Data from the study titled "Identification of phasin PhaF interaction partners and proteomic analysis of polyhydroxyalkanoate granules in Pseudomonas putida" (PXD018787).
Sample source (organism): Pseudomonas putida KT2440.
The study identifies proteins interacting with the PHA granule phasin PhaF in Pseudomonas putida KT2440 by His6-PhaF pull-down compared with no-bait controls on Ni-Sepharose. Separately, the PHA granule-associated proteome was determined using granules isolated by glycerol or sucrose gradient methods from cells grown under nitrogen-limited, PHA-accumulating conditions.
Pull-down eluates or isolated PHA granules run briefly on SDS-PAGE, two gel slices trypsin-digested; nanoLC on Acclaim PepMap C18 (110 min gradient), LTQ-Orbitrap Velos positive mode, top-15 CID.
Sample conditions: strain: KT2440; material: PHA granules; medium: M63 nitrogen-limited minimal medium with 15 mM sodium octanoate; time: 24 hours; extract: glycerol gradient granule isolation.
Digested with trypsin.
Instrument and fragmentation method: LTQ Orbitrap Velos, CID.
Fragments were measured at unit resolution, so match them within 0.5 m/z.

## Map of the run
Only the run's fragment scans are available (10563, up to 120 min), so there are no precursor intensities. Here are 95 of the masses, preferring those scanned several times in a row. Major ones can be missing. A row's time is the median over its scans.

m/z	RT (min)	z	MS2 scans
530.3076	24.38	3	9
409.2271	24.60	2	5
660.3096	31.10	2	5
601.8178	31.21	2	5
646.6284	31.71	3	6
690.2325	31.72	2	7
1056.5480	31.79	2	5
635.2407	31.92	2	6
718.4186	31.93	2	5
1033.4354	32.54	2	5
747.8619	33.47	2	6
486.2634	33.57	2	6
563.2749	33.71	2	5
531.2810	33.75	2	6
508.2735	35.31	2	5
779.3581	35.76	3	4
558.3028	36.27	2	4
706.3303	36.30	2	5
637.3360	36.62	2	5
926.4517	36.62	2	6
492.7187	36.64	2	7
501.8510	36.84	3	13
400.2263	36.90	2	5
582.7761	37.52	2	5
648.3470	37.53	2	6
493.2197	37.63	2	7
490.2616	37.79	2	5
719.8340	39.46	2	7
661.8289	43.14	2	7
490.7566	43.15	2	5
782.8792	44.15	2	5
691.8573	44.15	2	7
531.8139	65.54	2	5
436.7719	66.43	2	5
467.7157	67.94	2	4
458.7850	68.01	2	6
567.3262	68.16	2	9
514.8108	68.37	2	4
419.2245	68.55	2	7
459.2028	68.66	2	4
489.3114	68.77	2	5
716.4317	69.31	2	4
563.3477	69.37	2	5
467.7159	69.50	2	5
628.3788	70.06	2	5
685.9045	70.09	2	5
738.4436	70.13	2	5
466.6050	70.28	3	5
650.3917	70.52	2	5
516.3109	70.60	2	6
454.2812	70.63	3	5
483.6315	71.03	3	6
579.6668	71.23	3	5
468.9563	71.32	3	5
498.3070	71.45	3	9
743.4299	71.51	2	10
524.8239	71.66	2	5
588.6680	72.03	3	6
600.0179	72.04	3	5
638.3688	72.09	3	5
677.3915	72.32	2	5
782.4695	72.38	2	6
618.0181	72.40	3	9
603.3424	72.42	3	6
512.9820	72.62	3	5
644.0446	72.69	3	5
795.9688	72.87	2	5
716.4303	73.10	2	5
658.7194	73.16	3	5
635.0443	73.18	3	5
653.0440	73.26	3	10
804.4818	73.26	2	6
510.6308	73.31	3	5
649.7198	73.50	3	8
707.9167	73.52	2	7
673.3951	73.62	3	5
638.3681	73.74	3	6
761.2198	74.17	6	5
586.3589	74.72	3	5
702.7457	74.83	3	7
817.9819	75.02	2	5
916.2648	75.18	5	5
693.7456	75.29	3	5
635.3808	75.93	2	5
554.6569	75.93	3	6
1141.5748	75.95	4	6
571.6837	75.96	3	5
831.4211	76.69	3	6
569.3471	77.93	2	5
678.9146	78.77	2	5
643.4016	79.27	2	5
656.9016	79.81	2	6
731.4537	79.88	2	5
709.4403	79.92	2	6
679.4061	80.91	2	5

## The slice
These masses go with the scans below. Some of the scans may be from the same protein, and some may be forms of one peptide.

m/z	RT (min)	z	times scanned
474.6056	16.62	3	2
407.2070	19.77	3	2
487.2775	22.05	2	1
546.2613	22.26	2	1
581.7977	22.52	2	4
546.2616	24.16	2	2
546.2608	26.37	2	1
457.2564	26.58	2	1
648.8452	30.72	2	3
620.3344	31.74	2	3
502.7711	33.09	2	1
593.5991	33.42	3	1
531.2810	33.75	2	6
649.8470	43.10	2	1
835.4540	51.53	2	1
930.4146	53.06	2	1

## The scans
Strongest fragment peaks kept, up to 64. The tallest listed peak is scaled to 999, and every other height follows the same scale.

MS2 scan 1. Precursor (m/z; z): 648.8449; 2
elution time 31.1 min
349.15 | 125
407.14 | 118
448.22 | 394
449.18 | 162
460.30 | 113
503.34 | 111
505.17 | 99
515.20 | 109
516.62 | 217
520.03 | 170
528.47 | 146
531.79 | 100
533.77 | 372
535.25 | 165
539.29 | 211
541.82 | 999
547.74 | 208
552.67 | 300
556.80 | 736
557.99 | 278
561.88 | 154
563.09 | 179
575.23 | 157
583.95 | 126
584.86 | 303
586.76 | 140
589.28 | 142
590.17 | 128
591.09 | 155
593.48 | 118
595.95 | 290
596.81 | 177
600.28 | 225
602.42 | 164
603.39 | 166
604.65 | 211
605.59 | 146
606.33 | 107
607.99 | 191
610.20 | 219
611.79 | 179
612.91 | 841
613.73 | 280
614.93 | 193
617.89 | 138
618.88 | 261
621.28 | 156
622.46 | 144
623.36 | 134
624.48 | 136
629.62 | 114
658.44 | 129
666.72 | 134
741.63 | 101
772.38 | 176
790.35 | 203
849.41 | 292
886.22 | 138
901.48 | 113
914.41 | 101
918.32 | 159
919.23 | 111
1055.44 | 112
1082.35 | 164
Marked peaks:
448.22: y4
563.09: y5 +D
790.35: y7 +QV
1055.44: y9 +HQ
584.86: y10++ +L
849.41: b7
918.32: y8 or b8-H2O
449.18: y4 M+1
Proposed peptide: [Carbamidomethyl]-ALHQQVDSLTK, 35%; or ALH[Carbamidomethyl]QQVDSLTK, 35%
Positional isomers that this scan does not fully resolve.
From: Polyhydroxyalkanoate granule-associated protein GA2 (PP_5007, Q88D21), if the peptide is right

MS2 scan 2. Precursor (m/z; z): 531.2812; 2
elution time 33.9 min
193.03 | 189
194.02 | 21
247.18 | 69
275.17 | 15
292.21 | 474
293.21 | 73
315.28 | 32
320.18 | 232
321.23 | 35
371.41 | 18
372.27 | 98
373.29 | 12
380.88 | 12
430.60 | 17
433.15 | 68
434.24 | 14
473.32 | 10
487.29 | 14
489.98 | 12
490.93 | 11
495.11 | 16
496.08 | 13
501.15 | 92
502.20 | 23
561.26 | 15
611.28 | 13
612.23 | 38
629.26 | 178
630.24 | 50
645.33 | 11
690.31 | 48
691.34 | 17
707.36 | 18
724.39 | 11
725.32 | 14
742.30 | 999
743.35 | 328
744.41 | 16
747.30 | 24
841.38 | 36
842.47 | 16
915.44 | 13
Marked peaks:
372.27: y4
501.15: y5 +E
629.26: y6 +Q
742.30: y7 +L
841.38: y8 +V
320.18: b2 +[Carbamidomethyl]-YV
433.15: b3 +L
561.26: b4 +Q
690.31: b5 +E
747.30: b6 +G
915.44: b8 +PA
612.23: y6-NH3
193.03: a1
292.21: a2
373.29: y4 M+1
434.24: b3 M+1
502.20: y5 M+1
630.24: y6 M+1
691.34: b5 M+1
743.35: y7 M+1
842.47: y8 M+1
Proposed peptide: [Carbamidomethyl]-YVLQEGPAK, 80%
From: Basic-amino-acid specific porin OprD (oprD, Q88NK1), if the peptide is right

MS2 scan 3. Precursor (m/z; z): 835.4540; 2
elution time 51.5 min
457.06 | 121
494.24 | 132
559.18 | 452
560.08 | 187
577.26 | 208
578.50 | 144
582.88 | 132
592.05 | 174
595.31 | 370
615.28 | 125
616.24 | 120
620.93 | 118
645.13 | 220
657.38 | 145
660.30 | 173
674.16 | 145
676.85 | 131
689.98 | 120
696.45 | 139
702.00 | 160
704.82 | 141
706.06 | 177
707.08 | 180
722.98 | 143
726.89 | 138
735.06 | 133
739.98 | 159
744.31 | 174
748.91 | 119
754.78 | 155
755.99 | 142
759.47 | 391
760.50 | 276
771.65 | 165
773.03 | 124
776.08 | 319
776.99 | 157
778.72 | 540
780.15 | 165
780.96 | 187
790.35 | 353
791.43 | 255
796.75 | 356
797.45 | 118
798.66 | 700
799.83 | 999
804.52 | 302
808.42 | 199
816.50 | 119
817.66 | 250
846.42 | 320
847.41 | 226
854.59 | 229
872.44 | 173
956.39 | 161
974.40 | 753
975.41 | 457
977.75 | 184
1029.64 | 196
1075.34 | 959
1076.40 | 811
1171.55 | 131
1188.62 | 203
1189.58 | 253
Marked peaks:
559.18: y5
660.30: y6 +T
759.47: y7 +V
846.42: y8 +S
974.40: y10 +GA
1075.34: y11 +T
1188.62: y12 +L
780.15: y15++ +IEK
595.31: b5
696.45: b6 +T
577.26: b5-H2O
560.08: y5 M+1
847.41: y8 M+1
975.41: y10 M+1
1076.40: y11 M+1
Proposed peptide: [Gln->pyro-Glu]-QIEKLTGASVTPISSR, 99%
From: Polyhydroxyalkanoate granule-associated protein GA2 (PP_5007, Q88D21)

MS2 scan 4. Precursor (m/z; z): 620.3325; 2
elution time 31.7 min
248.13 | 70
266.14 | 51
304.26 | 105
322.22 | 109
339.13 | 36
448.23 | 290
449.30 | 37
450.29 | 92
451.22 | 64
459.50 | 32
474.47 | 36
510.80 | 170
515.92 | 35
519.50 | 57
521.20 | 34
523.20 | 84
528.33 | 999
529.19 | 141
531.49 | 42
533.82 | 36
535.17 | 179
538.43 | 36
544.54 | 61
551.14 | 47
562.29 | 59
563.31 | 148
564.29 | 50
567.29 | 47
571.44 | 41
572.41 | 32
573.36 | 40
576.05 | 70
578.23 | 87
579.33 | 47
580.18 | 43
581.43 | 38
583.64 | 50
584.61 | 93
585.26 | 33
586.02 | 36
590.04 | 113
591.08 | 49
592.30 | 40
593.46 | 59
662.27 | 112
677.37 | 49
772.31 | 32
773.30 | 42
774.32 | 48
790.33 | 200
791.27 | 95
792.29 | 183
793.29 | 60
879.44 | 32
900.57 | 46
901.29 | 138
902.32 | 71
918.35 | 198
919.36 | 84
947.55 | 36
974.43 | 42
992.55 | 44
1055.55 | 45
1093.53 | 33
Marked peaks:
248.13: y2 +TK
448.23: y4 +SL
563.31: y5 +D
662.27: y6 +V
790.33: y7 +Q
918.35: y8 +Q
1055.55: y9 +H
528.33: y9++
584.61: y10++ +L
322.22: b3 +ALH
450.29: b4 +Q
578.23: b5 +Q
677.37: b6 +V
792.29: b7 +D
879.44: b8 +S
992.55: b9 +L
1093.53: b10 +T
772.31: y7-H2O
773.30: y7-NH3
304.26: b3-H2O
774.32: b7-H2O
974.43: b9-H2O
449.30: y4 M+1
564.29: y5 M+1
791.27: y7 M+1
793.29: b7 M+1
919.36: y8 M+1
Proposed peptide: ALHQQVDSLTK, 99%
From: Polyhydroxyalkanoate granule-associated protein GA2 (PP_5007, Q88D21)

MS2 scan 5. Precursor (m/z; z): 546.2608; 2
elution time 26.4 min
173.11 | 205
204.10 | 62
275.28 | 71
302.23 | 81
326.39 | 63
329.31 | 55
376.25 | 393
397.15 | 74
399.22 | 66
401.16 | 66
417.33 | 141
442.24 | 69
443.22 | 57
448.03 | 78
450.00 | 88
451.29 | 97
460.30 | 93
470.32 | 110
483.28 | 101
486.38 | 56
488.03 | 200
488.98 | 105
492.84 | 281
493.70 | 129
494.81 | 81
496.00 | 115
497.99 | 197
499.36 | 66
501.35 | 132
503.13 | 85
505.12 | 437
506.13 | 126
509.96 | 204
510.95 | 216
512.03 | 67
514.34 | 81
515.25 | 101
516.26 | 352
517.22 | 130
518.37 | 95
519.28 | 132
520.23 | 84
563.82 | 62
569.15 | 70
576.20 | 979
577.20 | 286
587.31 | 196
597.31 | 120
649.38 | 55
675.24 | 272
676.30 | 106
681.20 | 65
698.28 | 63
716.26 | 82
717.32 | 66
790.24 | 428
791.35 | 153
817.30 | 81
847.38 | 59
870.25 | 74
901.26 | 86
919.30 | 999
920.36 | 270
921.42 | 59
Marked peaks: none made
Proposed peptide: unidentified

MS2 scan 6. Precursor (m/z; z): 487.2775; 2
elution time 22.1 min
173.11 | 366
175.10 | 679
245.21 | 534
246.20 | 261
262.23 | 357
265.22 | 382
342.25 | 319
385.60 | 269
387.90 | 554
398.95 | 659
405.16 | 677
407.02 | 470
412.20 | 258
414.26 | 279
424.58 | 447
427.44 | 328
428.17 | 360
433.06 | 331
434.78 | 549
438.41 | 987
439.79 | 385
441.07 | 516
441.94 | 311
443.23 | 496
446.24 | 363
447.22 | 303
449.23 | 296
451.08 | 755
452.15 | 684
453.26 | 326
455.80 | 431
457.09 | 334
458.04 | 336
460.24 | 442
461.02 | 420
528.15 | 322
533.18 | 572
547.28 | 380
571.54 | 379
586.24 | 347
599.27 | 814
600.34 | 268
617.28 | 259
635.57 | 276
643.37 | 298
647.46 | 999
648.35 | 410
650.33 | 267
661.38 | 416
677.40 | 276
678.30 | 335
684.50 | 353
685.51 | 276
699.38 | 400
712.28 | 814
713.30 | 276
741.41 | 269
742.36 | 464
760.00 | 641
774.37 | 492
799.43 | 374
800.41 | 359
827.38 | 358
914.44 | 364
Marked peaks:
175.10: y1 +R
262.23: y2 +S
446.24: y4 +AI
533.18: y5 +S
647.46: y6 +N
441.07: b3 +[Carbamidomethyl]-RLN
528.15: b4 +S
599.27: b5 +A
712.28: b6 +I
799.43: b7 +S
600.34: b5 M+1
648.35: y6 M+1
713.30: b6 M+1
Proposed peptide: [Carbamidomethyl]-RLNSAISR, 90%
From: Polyhydroxyalkanoate granule-associated protein GA2 (PP_5007, Q88D21)

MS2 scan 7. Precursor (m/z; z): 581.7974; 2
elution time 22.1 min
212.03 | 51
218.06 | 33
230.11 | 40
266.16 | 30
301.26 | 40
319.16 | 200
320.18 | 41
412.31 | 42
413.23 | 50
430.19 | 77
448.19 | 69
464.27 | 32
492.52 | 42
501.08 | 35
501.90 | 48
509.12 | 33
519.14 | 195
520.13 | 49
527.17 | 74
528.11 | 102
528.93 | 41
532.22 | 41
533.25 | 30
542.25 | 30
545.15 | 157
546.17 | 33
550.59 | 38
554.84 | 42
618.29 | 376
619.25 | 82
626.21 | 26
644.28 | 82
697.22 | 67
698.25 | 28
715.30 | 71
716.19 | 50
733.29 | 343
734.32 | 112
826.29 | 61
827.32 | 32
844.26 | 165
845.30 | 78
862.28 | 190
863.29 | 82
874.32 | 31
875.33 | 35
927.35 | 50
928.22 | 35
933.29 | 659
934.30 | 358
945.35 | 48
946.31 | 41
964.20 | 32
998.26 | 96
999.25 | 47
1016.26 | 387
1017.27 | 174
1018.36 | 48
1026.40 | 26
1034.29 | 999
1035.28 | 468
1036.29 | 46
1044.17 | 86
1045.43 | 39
Marked peaks:
218.06: y2 +AK
319.16: y3 +T
448.19: y4 +E
519.14: y5 +A
618.29: y6 +V
733.29: y7 +D
862.28: y8 +E
933.29: y9 +A
1034.29: y10 +T
230.11: b2 +KT
545.15: b5 +AED
644.28: b6 +V
844.26: b8 +AE
945.35: b9 +T
1016.26: b10 +A
501.08: y5-H2O
212.03: b2-H2O
413.23: b4-NH3
527.17: b5-H2O
528.11: b5-NH3
626.21: b6-H2O
697.22: b7-H2O
826.29: b8-H2O
927.35: b9-H2O
998.26: b10-H2O
520.13: y5 M+1
528.93: b5-NH3 M+1
546.17: b5 M+1
619.25: y6 M+1
734.32: y7 M+1
863.29: y8 M+1
928.22: b9-H2O M+1
934.30: y9 M+1
999.25: b10-H2O M+1
1017.27: b10 M+1
1035.28: y10 M+1
Proposed peptide: KTAEDVAETAK, 99%
From: Polyhydroxyalkanoate granule-associated protein GA2 (PP_5007, Q88D21)

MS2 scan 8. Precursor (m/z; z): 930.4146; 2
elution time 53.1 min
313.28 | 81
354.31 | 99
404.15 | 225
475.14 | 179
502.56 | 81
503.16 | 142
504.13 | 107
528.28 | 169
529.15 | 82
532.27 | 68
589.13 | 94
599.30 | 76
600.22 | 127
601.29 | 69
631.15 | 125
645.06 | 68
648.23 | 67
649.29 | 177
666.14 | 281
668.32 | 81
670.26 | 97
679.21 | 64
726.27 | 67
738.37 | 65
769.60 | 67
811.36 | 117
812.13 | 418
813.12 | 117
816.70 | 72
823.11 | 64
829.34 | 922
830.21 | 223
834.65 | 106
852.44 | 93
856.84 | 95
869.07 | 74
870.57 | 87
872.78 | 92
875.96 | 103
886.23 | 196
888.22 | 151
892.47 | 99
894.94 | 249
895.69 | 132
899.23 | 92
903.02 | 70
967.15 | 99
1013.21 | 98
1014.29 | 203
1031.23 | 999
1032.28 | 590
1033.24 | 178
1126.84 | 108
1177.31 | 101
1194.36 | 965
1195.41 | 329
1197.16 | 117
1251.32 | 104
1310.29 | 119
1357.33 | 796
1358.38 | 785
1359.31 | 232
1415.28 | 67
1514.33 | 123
Marked peaks:
532.27: y4
645.06: y5 +I
829.34: y7 +PS
1194.36: y10 +YDS
1357.33: y11 +Y
679.21: y11++
404.15: b4
503.16: b5 +V
666.14: b6 +Y
648.23: b6-H2O
1013.21: b9-H2O
1310.29: b12-H2O
475.14: a5
811.36: y7-H2O or b7-H2O
1014.29: y9-NH3 or b9-NH3
1031.23: y9 or b9
830.21: y7 M+1
1195.41: y10 M+1
1358.38: y11 M+1
Proposed peptide: [Carbamidomethyl]-SSDGVYYDSPSIDELR, 30%; or SSD[Carbamidomethyl]GVYYDSPSIDELR, 10%
Positional isomers that this scan does not fully resolve.
From: Basic-amino-acid specific porin OprD (oprD, Q88NK1), if the peptide is right

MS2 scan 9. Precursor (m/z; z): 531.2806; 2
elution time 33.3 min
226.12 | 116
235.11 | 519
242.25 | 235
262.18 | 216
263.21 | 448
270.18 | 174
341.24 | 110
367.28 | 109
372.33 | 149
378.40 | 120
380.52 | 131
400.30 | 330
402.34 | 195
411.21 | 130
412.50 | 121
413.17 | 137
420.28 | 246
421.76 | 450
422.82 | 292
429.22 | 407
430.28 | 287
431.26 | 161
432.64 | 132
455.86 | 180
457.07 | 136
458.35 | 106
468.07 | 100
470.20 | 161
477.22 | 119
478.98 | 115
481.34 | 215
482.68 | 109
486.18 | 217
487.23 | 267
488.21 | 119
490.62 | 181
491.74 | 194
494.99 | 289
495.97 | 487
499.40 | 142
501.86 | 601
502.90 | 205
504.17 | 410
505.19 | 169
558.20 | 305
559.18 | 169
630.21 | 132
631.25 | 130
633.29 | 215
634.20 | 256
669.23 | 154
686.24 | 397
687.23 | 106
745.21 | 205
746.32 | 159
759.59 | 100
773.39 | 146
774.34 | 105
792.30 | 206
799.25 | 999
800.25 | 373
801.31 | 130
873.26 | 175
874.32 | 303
Marked peaks: none made
Proposed peptide: none found

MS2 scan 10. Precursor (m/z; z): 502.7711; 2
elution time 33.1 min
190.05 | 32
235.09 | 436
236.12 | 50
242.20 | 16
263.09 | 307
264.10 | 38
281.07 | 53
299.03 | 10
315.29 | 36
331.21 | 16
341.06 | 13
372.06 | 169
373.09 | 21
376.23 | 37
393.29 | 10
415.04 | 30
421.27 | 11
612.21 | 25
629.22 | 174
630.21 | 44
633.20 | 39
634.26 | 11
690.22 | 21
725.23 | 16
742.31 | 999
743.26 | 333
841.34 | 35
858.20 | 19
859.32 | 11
Marked peaks:
372.06: y4
629.22: y6 +QE
742.31: y7 +L
263.09: b2 +YV
376.23: b3 +L
633.20: b5 +QE
690.22: b6 +G
612.21: y6-NH3
235.09: a2
373.09: y4 M+1
630.21: y6 M+1
634.26: b5 M+1
743.26: y7 M+1
Proposed peptide: YVLQEGPAK, 99%
From: Basic-amino-acid specific porin OprD (oprD, Q88NK1)

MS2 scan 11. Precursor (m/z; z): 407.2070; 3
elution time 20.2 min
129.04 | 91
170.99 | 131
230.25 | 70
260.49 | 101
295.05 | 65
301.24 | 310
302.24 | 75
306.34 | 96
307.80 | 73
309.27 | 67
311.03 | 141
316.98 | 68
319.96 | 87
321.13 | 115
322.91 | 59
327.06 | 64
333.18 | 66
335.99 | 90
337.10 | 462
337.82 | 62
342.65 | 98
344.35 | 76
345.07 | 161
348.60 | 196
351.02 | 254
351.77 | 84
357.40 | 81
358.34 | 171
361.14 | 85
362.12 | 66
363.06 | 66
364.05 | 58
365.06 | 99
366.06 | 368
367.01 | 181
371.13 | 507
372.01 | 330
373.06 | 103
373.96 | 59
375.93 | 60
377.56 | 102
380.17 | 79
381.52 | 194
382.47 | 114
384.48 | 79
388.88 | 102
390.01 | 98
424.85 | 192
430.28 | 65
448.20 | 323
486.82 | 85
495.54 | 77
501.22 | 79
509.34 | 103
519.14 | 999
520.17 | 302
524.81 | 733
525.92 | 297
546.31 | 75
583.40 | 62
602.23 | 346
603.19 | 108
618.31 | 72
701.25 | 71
Compared with scan 7, this peptide measures about 57.02 Da heavier. Recurring here: that scan's b2, y4, y5 and y6. Moved by the same mass: that scan's b5 to 602.23, b6 to 701.25.
Marked peaks:
448.20: y4
519.14: y5 +A
260.49: y5++
618.31: y6 +V
546.31: y10++
230.25: b2 +KT
301.24: b3 +A
602.23: b5 +E[Carbamidomethyl]D
701.25: b6 +V
351.02: b6++
129.04: y1-H2O
430.28: y4-H2O
520.17: y5 M+1
603.19: b5 M+1
Proposed peptide: KTAE[Carbamidomethyl]DVAETAK, 55%; or KTAED[Carbamidomethyl]VAETAK, 10%
Positional isomers that this scan does not fully resolve.
From: Polyhydroxyalkanoate granule-associated protein GA2 (PP_5007, Q88D21), if the peptide is right

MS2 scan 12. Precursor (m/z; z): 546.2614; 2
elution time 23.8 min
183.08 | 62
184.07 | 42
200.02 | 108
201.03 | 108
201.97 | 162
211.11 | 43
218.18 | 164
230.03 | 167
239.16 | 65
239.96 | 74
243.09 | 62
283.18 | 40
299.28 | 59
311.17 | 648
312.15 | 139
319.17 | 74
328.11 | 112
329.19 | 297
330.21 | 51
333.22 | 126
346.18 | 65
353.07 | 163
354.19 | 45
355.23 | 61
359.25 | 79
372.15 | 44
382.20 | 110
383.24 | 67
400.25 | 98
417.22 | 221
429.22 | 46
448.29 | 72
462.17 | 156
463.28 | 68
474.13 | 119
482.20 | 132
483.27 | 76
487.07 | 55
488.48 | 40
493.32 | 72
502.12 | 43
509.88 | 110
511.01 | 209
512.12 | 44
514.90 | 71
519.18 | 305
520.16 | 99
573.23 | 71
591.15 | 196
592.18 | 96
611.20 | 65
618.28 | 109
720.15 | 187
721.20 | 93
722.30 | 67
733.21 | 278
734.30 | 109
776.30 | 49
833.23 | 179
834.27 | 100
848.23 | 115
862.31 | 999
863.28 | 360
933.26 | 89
Compared with scan 7, this peptide measures about 71.07 Da lighter. Recurring here: that scan's y2, y3, y4, y5, y6, y7, y8 and y9. Moved by the same mass: scan 7's b5 to 474.13 (b4 here), b6 to 573.23 (b5 here).
Marked peaks:
218.18: y2 +AK
319.17: y3 +T
448.29: y4 +E
519.18: y5 +A
618.28: y6 +V
733.21: y7 +D
862.31: y8 +E
933.26: y9 +A
230.03: b2 +[Carbamidomethyl]-TA
474.13: b4 +ED
573.23: b5 +V
200.02: y2-H2O
201.03: y2-NH3
502.12: y5-NH3
201.97: a2
520.16: y5 M+1
734.30: y7 M+1
863.28: y8 M+1
Proposed peptide: [Carbamidomethyl]-TAEDVAETAK, 80%
From: Polyhydroxyalkanoate granule-associated protein GA2 (PP_5007, Q88D21), if the peptide is right

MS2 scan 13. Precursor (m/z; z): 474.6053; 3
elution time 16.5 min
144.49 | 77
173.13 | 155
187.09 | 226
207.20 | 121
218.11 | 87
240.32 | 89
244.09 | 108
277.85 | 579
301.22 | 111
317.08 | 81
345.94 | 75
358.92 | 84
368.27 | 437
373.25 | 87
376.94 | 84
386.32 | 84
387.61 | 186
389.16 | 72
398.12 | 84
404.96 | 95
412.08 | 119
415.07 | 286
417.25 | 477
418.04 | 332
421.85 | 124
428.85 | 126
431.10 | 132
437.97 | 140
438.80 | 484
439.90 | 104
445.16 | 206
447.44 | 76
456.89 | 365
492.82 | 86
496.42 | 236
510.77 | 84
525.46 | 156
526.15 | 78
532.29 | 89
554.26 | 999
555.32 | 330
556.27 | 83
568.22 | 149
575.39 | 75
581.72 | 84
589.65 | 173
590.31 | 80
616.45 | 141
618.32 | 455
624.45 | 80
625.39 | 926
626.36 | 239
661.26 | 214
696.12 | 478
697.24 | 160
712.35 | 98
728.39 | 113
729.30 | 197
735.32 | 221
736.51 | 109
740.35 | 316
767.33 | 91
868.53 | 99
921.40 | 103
Marked peaks:
187.09: y2 +PA
386.32: y4 +AK
554.26: y6 +PA
277.85: y6++
525.46: y11++
590.31: y12++ +E
625.39: y13++ +A
417.25: y13+++
173.13: b2 +TA
244.09: b3 +A
373.25: b4 +E
740.35: b8
868.53: b9 +K
618.32: b13++
555.32: y6 M+1
Proposed peptide: TAAEKPAAKPAAKPA, 99%
From: Polyhydroxyalkanoate granule-associated protein GA2 (PP_5007, Q88D21)

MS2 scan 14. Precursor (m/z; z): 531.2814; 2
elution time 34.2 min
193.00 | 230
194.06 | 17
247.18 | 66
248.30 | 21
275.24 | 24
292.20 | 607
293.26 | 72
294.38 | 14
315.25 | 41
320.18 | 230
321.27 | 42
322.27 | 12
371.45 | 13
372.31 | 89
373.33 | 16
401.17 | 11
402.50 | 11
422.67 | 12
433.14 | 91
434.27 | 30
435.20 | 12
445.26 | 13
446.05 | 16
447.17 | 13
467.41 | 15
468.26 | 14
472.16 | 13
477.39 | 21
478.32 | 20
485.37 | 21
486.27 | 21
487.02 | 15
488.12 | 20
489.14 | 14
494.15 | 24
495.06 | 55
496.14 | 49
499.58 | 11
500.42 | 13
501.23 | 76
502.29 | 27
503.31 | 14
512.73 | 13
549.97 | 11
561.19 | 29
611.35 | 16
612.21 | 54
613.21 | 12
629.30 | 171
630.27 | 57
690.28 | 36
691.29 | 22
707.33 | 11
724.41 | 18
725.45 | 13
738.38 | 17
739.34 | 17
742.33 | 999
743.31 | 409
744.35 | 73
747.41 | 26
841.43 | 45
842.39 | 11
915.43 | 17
Against scan 10, this peptide measures about 57.02 Da heavier. The peaks in common include scan 10's y4, y6 and y7. Moved by the same mass: scan 10's b2 to 320.18, b3 to 433.14, b5 to 690.28, b6 to 747.41.
Marked peaks:
315.25: y3 +PAK
372.31: y4 +G
501.23: y5 +E
629.30: y6 +Q
742.33: y7 +L
841.43: y8 +V
320.18: b2 +[Carbamidomethyl]-YV
433.14: b3 +L
561.19: b4 +Q
690.28: b5 +E
747.41: b6 +G
612.21: y6-NH3
193.00: a1
292.20: a2
373.33: y4 M+1
434.27: b3 M+1
502.29: y5 M+1
613.21: y6-NH3 M+1
630.27: y6 M+1
743.31: y7 M+1
842.39: y8 M+1
Proposed peptide: [Carbamidomethyl]-YVLQEGPAK, 85%
From: Basic-amino-acid specific porin OprD (oprD, Q88NK1)

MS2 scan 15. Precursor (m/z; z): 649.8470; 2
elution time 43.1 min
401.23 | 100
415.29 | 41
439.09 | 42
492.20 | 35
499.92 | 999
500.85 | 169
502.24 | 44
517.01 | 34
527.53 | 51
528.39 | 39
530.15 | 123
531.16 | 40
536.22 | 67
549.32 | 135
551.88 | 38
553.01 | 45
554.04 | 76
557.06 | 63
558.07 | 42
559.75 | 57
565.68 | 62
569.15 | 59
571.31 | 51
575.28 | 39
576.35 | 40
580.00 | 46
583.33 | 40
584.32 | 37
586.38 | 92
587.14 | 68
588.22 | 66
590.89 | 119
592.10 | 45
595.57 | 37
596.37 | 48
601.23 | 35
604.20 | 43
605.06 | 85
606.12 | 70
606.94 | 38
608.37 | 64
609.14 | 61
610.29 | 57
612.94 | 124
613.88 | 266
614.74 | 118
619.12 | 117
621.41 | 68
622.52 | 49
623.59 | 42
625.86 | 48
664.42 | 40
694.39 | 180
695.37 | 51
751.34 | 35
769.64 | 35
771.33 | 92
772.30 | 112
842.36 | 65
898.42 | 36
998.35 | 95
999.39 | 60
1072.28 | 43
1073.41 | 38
Marked peaks:
401.23: y3 +PER
530.15: y4 +E
771.33: y7 +GAL
842.36: y8 +A
898.42: b9
751.34: b8-H2O
531.16: y4 M+1
Proposed peptide: ILTEAGALEPER, 90%
From: Urease accessory protein UreG (ureG, Q88J00)

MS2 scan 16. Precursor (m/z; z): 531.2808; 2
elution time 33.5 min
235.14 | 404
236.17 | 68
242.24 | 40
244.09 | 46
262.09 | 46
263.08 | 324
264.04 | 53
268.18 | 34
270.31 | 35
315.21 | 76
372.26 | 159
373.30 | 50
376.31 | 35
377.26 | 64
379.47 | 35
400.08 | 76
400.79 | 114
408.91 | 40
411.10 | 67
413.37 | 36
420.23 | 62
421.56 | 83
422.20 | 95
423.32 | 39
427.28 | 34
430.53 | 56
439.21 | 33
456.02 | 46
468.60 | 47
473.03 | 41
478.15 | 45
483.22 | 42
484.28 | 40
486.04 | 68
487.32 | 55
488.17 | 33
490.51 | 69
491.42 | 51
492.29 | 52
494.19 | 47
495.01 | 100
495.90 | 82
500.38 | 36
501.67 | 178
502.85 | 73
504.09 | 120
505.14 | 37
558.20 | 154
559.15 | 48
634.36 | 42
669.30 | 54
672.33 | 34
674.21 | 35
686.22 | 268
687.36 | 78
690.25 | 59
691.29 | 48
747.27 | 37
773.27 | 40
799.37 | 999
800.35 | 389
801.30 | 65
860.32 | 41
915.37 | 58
The same precursor as scan 14. A modification may sit on another residue here, which would move the fragments between the two sites. Shared peaks include scan 14's b5, b6, y3 and y4.
Marked peaks:
315.21: y3 +PAK
372.26: y4 +G
558.20: y5 +E[Carbamidomethyl]
686.22: y6 +Q
799.37: y7 +L
263.08: b2 +YV
376.31: b3 +L
504.09: b4 +Q
690.25: b5 +E[Carbamidomethyl]
747.27: b6 +G
915.37: b8 +PA
669.30: y6-NH3
672.33: b5-H2O
235.14: a2
373.30: y4 M+1
505.14: b4 M+1
559.15: y5 M+1
687.36: y6 M+1
800.35: y7 M+1
Proposed peptide: YVLQE[Carbamidomethyl]GPAK, 90%
From: Basic-amino-acid specific porin OprD (oprD, Q88NK1)

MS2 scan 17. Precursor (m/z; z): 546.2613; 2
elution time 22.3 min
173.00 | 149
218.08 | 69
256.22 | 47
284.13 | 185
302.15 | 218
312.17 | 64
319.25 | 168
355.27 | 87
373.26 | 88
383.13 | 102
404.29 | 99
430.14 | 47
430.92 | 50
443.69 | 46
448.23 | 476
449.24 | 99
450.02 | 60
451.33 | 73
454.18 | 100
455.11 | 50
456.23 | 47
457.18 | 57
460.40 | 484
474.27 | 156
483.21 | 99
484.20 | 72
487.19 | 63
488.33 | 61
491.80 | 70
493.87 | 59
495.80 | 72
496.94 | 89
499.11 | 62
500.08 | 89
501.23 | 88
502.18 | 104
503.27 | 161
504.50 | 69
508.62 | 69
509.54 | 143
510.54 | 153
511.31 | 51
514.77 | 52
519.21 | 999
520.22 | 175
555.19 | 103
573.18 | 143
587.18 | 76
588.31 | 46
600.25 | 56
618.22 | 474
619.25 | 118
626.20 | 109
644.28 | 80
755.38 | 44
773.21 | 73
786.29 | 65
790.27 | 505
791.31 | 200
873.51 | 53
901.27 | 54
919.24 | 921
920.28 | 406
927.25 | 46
Relative to scan 7, the neutral mass is about 71.07 Da lighter. The peaks in common include that scan's y2, y3, y4, y5 and y6. Shifted by that mass: scan 7's b5 to 474.27 (b4 here), b6 to 573.18 (b5 here).
Marked peaks:
218.08: y2 +AK
319.25: y3 +T
448.23: y4 +E
519.21: y5 +A
618.22: y6 +V
790.27: y7 +D[Carbamidomethyl]
919.24: y8 +E
460.40: y8++
495.80: y9++ +A
173.00: b2 +TA
302.15: b3 +E
474.27: b4 +D[Carbamidomethyl]
573.18: b5 +V
644.28: b6 +A
430.14: y4-H2O
502.18: y5-NH3
600.25: y6-H2O
901.27: y8-H2O
284.13: b3-H2O
555.19: b5-H2O
626.20: b6-H2O
755.38: b7-H2O
927.25: b9-H2O
449.24: y4 M+1
520.22: y5 M+1
619.25: y6 M+1
791.31: y7 M+1
920.28: y8 M+1
Proposed peptide: TAED[Carbamidomethyl]VAETAK, 90%
From: Polyhydroxyalkanoate granule-associated protein GA2 (PP_5007, Q88D21)

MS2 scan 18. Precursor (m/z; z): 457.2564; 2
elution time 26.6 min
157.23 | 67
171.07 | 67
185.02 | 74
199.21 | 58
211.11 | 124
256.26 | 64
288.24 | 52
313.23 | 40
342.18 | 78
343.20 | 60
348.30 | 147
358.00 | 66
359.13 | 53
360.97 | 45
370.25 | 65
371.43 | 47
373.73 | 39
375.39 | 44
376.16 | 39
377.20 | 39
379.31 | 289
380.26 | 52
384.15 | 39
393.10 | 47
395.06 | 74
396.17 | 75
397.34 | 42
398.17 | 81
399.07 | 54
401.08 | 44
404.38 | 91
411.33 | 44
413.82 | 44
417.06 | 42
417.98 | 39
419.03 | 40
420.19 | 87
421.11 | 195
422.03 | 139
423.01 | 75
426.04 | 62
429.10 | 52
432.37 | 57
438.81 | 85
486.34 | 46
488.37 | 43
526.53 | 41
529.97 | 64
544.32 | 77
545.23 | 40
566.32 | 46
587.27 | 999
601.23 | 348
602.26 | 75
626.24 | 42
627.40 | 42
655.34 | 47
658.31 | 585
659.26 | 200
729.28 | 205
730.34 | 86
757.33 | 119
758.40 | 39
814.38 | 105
Marked peaks:
348.30: y4
544.32: y6 +PV
601.23: y7 +G
658.31: y8 +G
757.33: y9 +V
379.31: y9++
814.38: y10 +G
256.26: b3 +VGV
313.23: b4 +G
370.25: b5 +G
566.32: b7 +PV
602.26: y7 M+1
659.26: y8 M+1
758.40: y9 M+1
Proposed peptide: VGVGGPVGSGK, 99%
From: Urease accessory protein UreG (ureG, Q88J00)

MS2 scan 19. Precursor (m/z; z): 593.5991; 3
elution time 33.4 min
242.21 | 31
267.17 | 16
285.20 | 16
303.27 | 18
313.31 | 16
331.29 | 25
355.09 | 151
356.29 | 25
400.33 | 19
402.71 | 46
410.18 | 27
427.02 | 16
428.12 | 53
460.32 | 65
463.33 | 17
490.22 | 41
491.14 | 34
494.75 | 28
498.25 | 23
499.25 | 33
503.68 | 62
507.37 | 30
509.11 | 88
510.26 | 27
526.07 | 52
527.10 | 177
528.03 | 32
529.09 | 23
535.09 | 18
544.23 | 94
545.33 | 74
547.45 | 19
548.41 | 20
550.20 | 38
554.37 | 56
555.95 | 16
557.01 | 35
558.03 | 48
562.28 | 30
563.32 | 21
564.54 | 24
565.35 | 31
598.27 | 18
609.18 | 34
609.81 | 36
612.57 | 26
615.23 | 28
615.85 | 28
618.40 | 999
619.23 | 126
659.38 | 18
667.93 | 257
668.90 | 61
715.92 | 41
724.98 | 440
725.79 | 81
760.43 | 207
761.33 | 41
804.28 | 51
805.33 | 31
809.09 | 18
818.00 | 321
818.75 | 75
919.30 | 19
Marked peaks:
490.22: y3 +WER
804.28: y6 +GKE
503.68: y8++ +SN[Deamidated]
554.37: y9++ +T
618.40: y11++ +AG
667.93: y12++ +V
724.98: y13++ +N
760.43: y14++ +A
818.00: y15++ +D
544.23: b6
615.23: b7 +A
428.12: b5-NH3
527.10: b6-NH3
528.03: b6-NH3 M+1
805.33: y6 M+1
Proposed peptide: GSDANVAGTSN[Deamidated]GKEWER, 98%
From: Basic-amino-acid specific porin OprD (oprD, Q88NK1)

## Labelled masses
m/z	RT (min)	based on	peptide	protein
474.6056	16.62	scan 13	TAAEKPAAKPAAKPA	Polyhydroxyalkanoate granule-associated protein GA2 (Q88D21)
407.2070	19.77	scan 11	KTAE[Carbamidomethyl]DVAETAK (uncertain)	Polyhydroxyalkanoate granule-associated protein GA2 (Q88D21), if the peptide is right
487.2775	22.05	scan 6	[Carbamidomethyl]-RLNSAISR	Polyhydroxyalkanoate granule-associated protein GA2 (Q88D21)
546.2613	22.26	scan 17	TAED[Carbamidomethyl]VAETAK	Polyhydroxyalkanoate granule-associated protein GA2 (Q88D21)
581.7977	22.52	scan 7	KTAEDVAETAK	Polyhydroxyalkanoate granule-associated protein GA2 (Q88D21)
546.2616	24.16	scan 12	[Carbamidomethyl]-TAEDVAETAK (uncertain)	Polyhydroxyalkanoate granule-associated protein GA2 (Q88D21), if the peptide is right
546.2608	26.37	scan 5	unknown	-
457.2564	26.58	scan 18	VGVGGPVGSGK	ureG
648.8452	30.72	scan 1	[Carbamidomethyl]-ALHQQVDSLTK (only a guess)	Polyhydroxyalkanoate granule-associated protein GA2 (Q88D21), if the peptide is right
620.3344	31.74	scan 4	ALHQQVDSLTK	Polyhydroxyalkanoate granule-associated protein GA2 (Q88D21)
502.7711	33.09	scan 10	YVLQEGPAK	oprD
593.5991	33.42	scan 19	GSDANVAGTSN[Deamidated]GKEWER	oprD
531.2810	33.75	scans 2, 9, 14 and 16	YVLQE[Carbamidomethyl]GPAK	oprD
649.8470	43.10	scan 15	ILTEAGALEPER	ureG
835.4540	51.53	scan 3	[Gln->pyro-Glu]-QIEKLTGASVTPISSR	Polyhydroxyalkanoate granule-associated protein GA2 (Q88D21)
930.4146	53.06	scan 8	[Carbamidomethyl]-SSDGVYYDSPSIDELR (only a guess)	oprD, if the peptide is right

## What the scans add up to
- Scans 3, 4, 6, 7, 13 and 17: 6 peptides of Polyhydroxyalkanoate granule-associated protein GA2 (PP_5007, Q88D21). These scans cover residues 60-70, 98-105, 116-142 and 187-201 of its 261 residues. Scans 1, 11 and 12 may belong here too.
- Scans 10, 14, 16 and 19: 2 peptides of Basic-amino-acid specific porin OprD (oprD, Q88NK1). These scans cover residues 353-369 and 375-383 of its 421 residues. Scans 2 and 8 may belong here too.
- Scans 15 and 18: 2 peptides of Urease accessory protein UreG (ureG, Q88J00). These scans cover residues 10-20 and 52-63 of its 207 residues.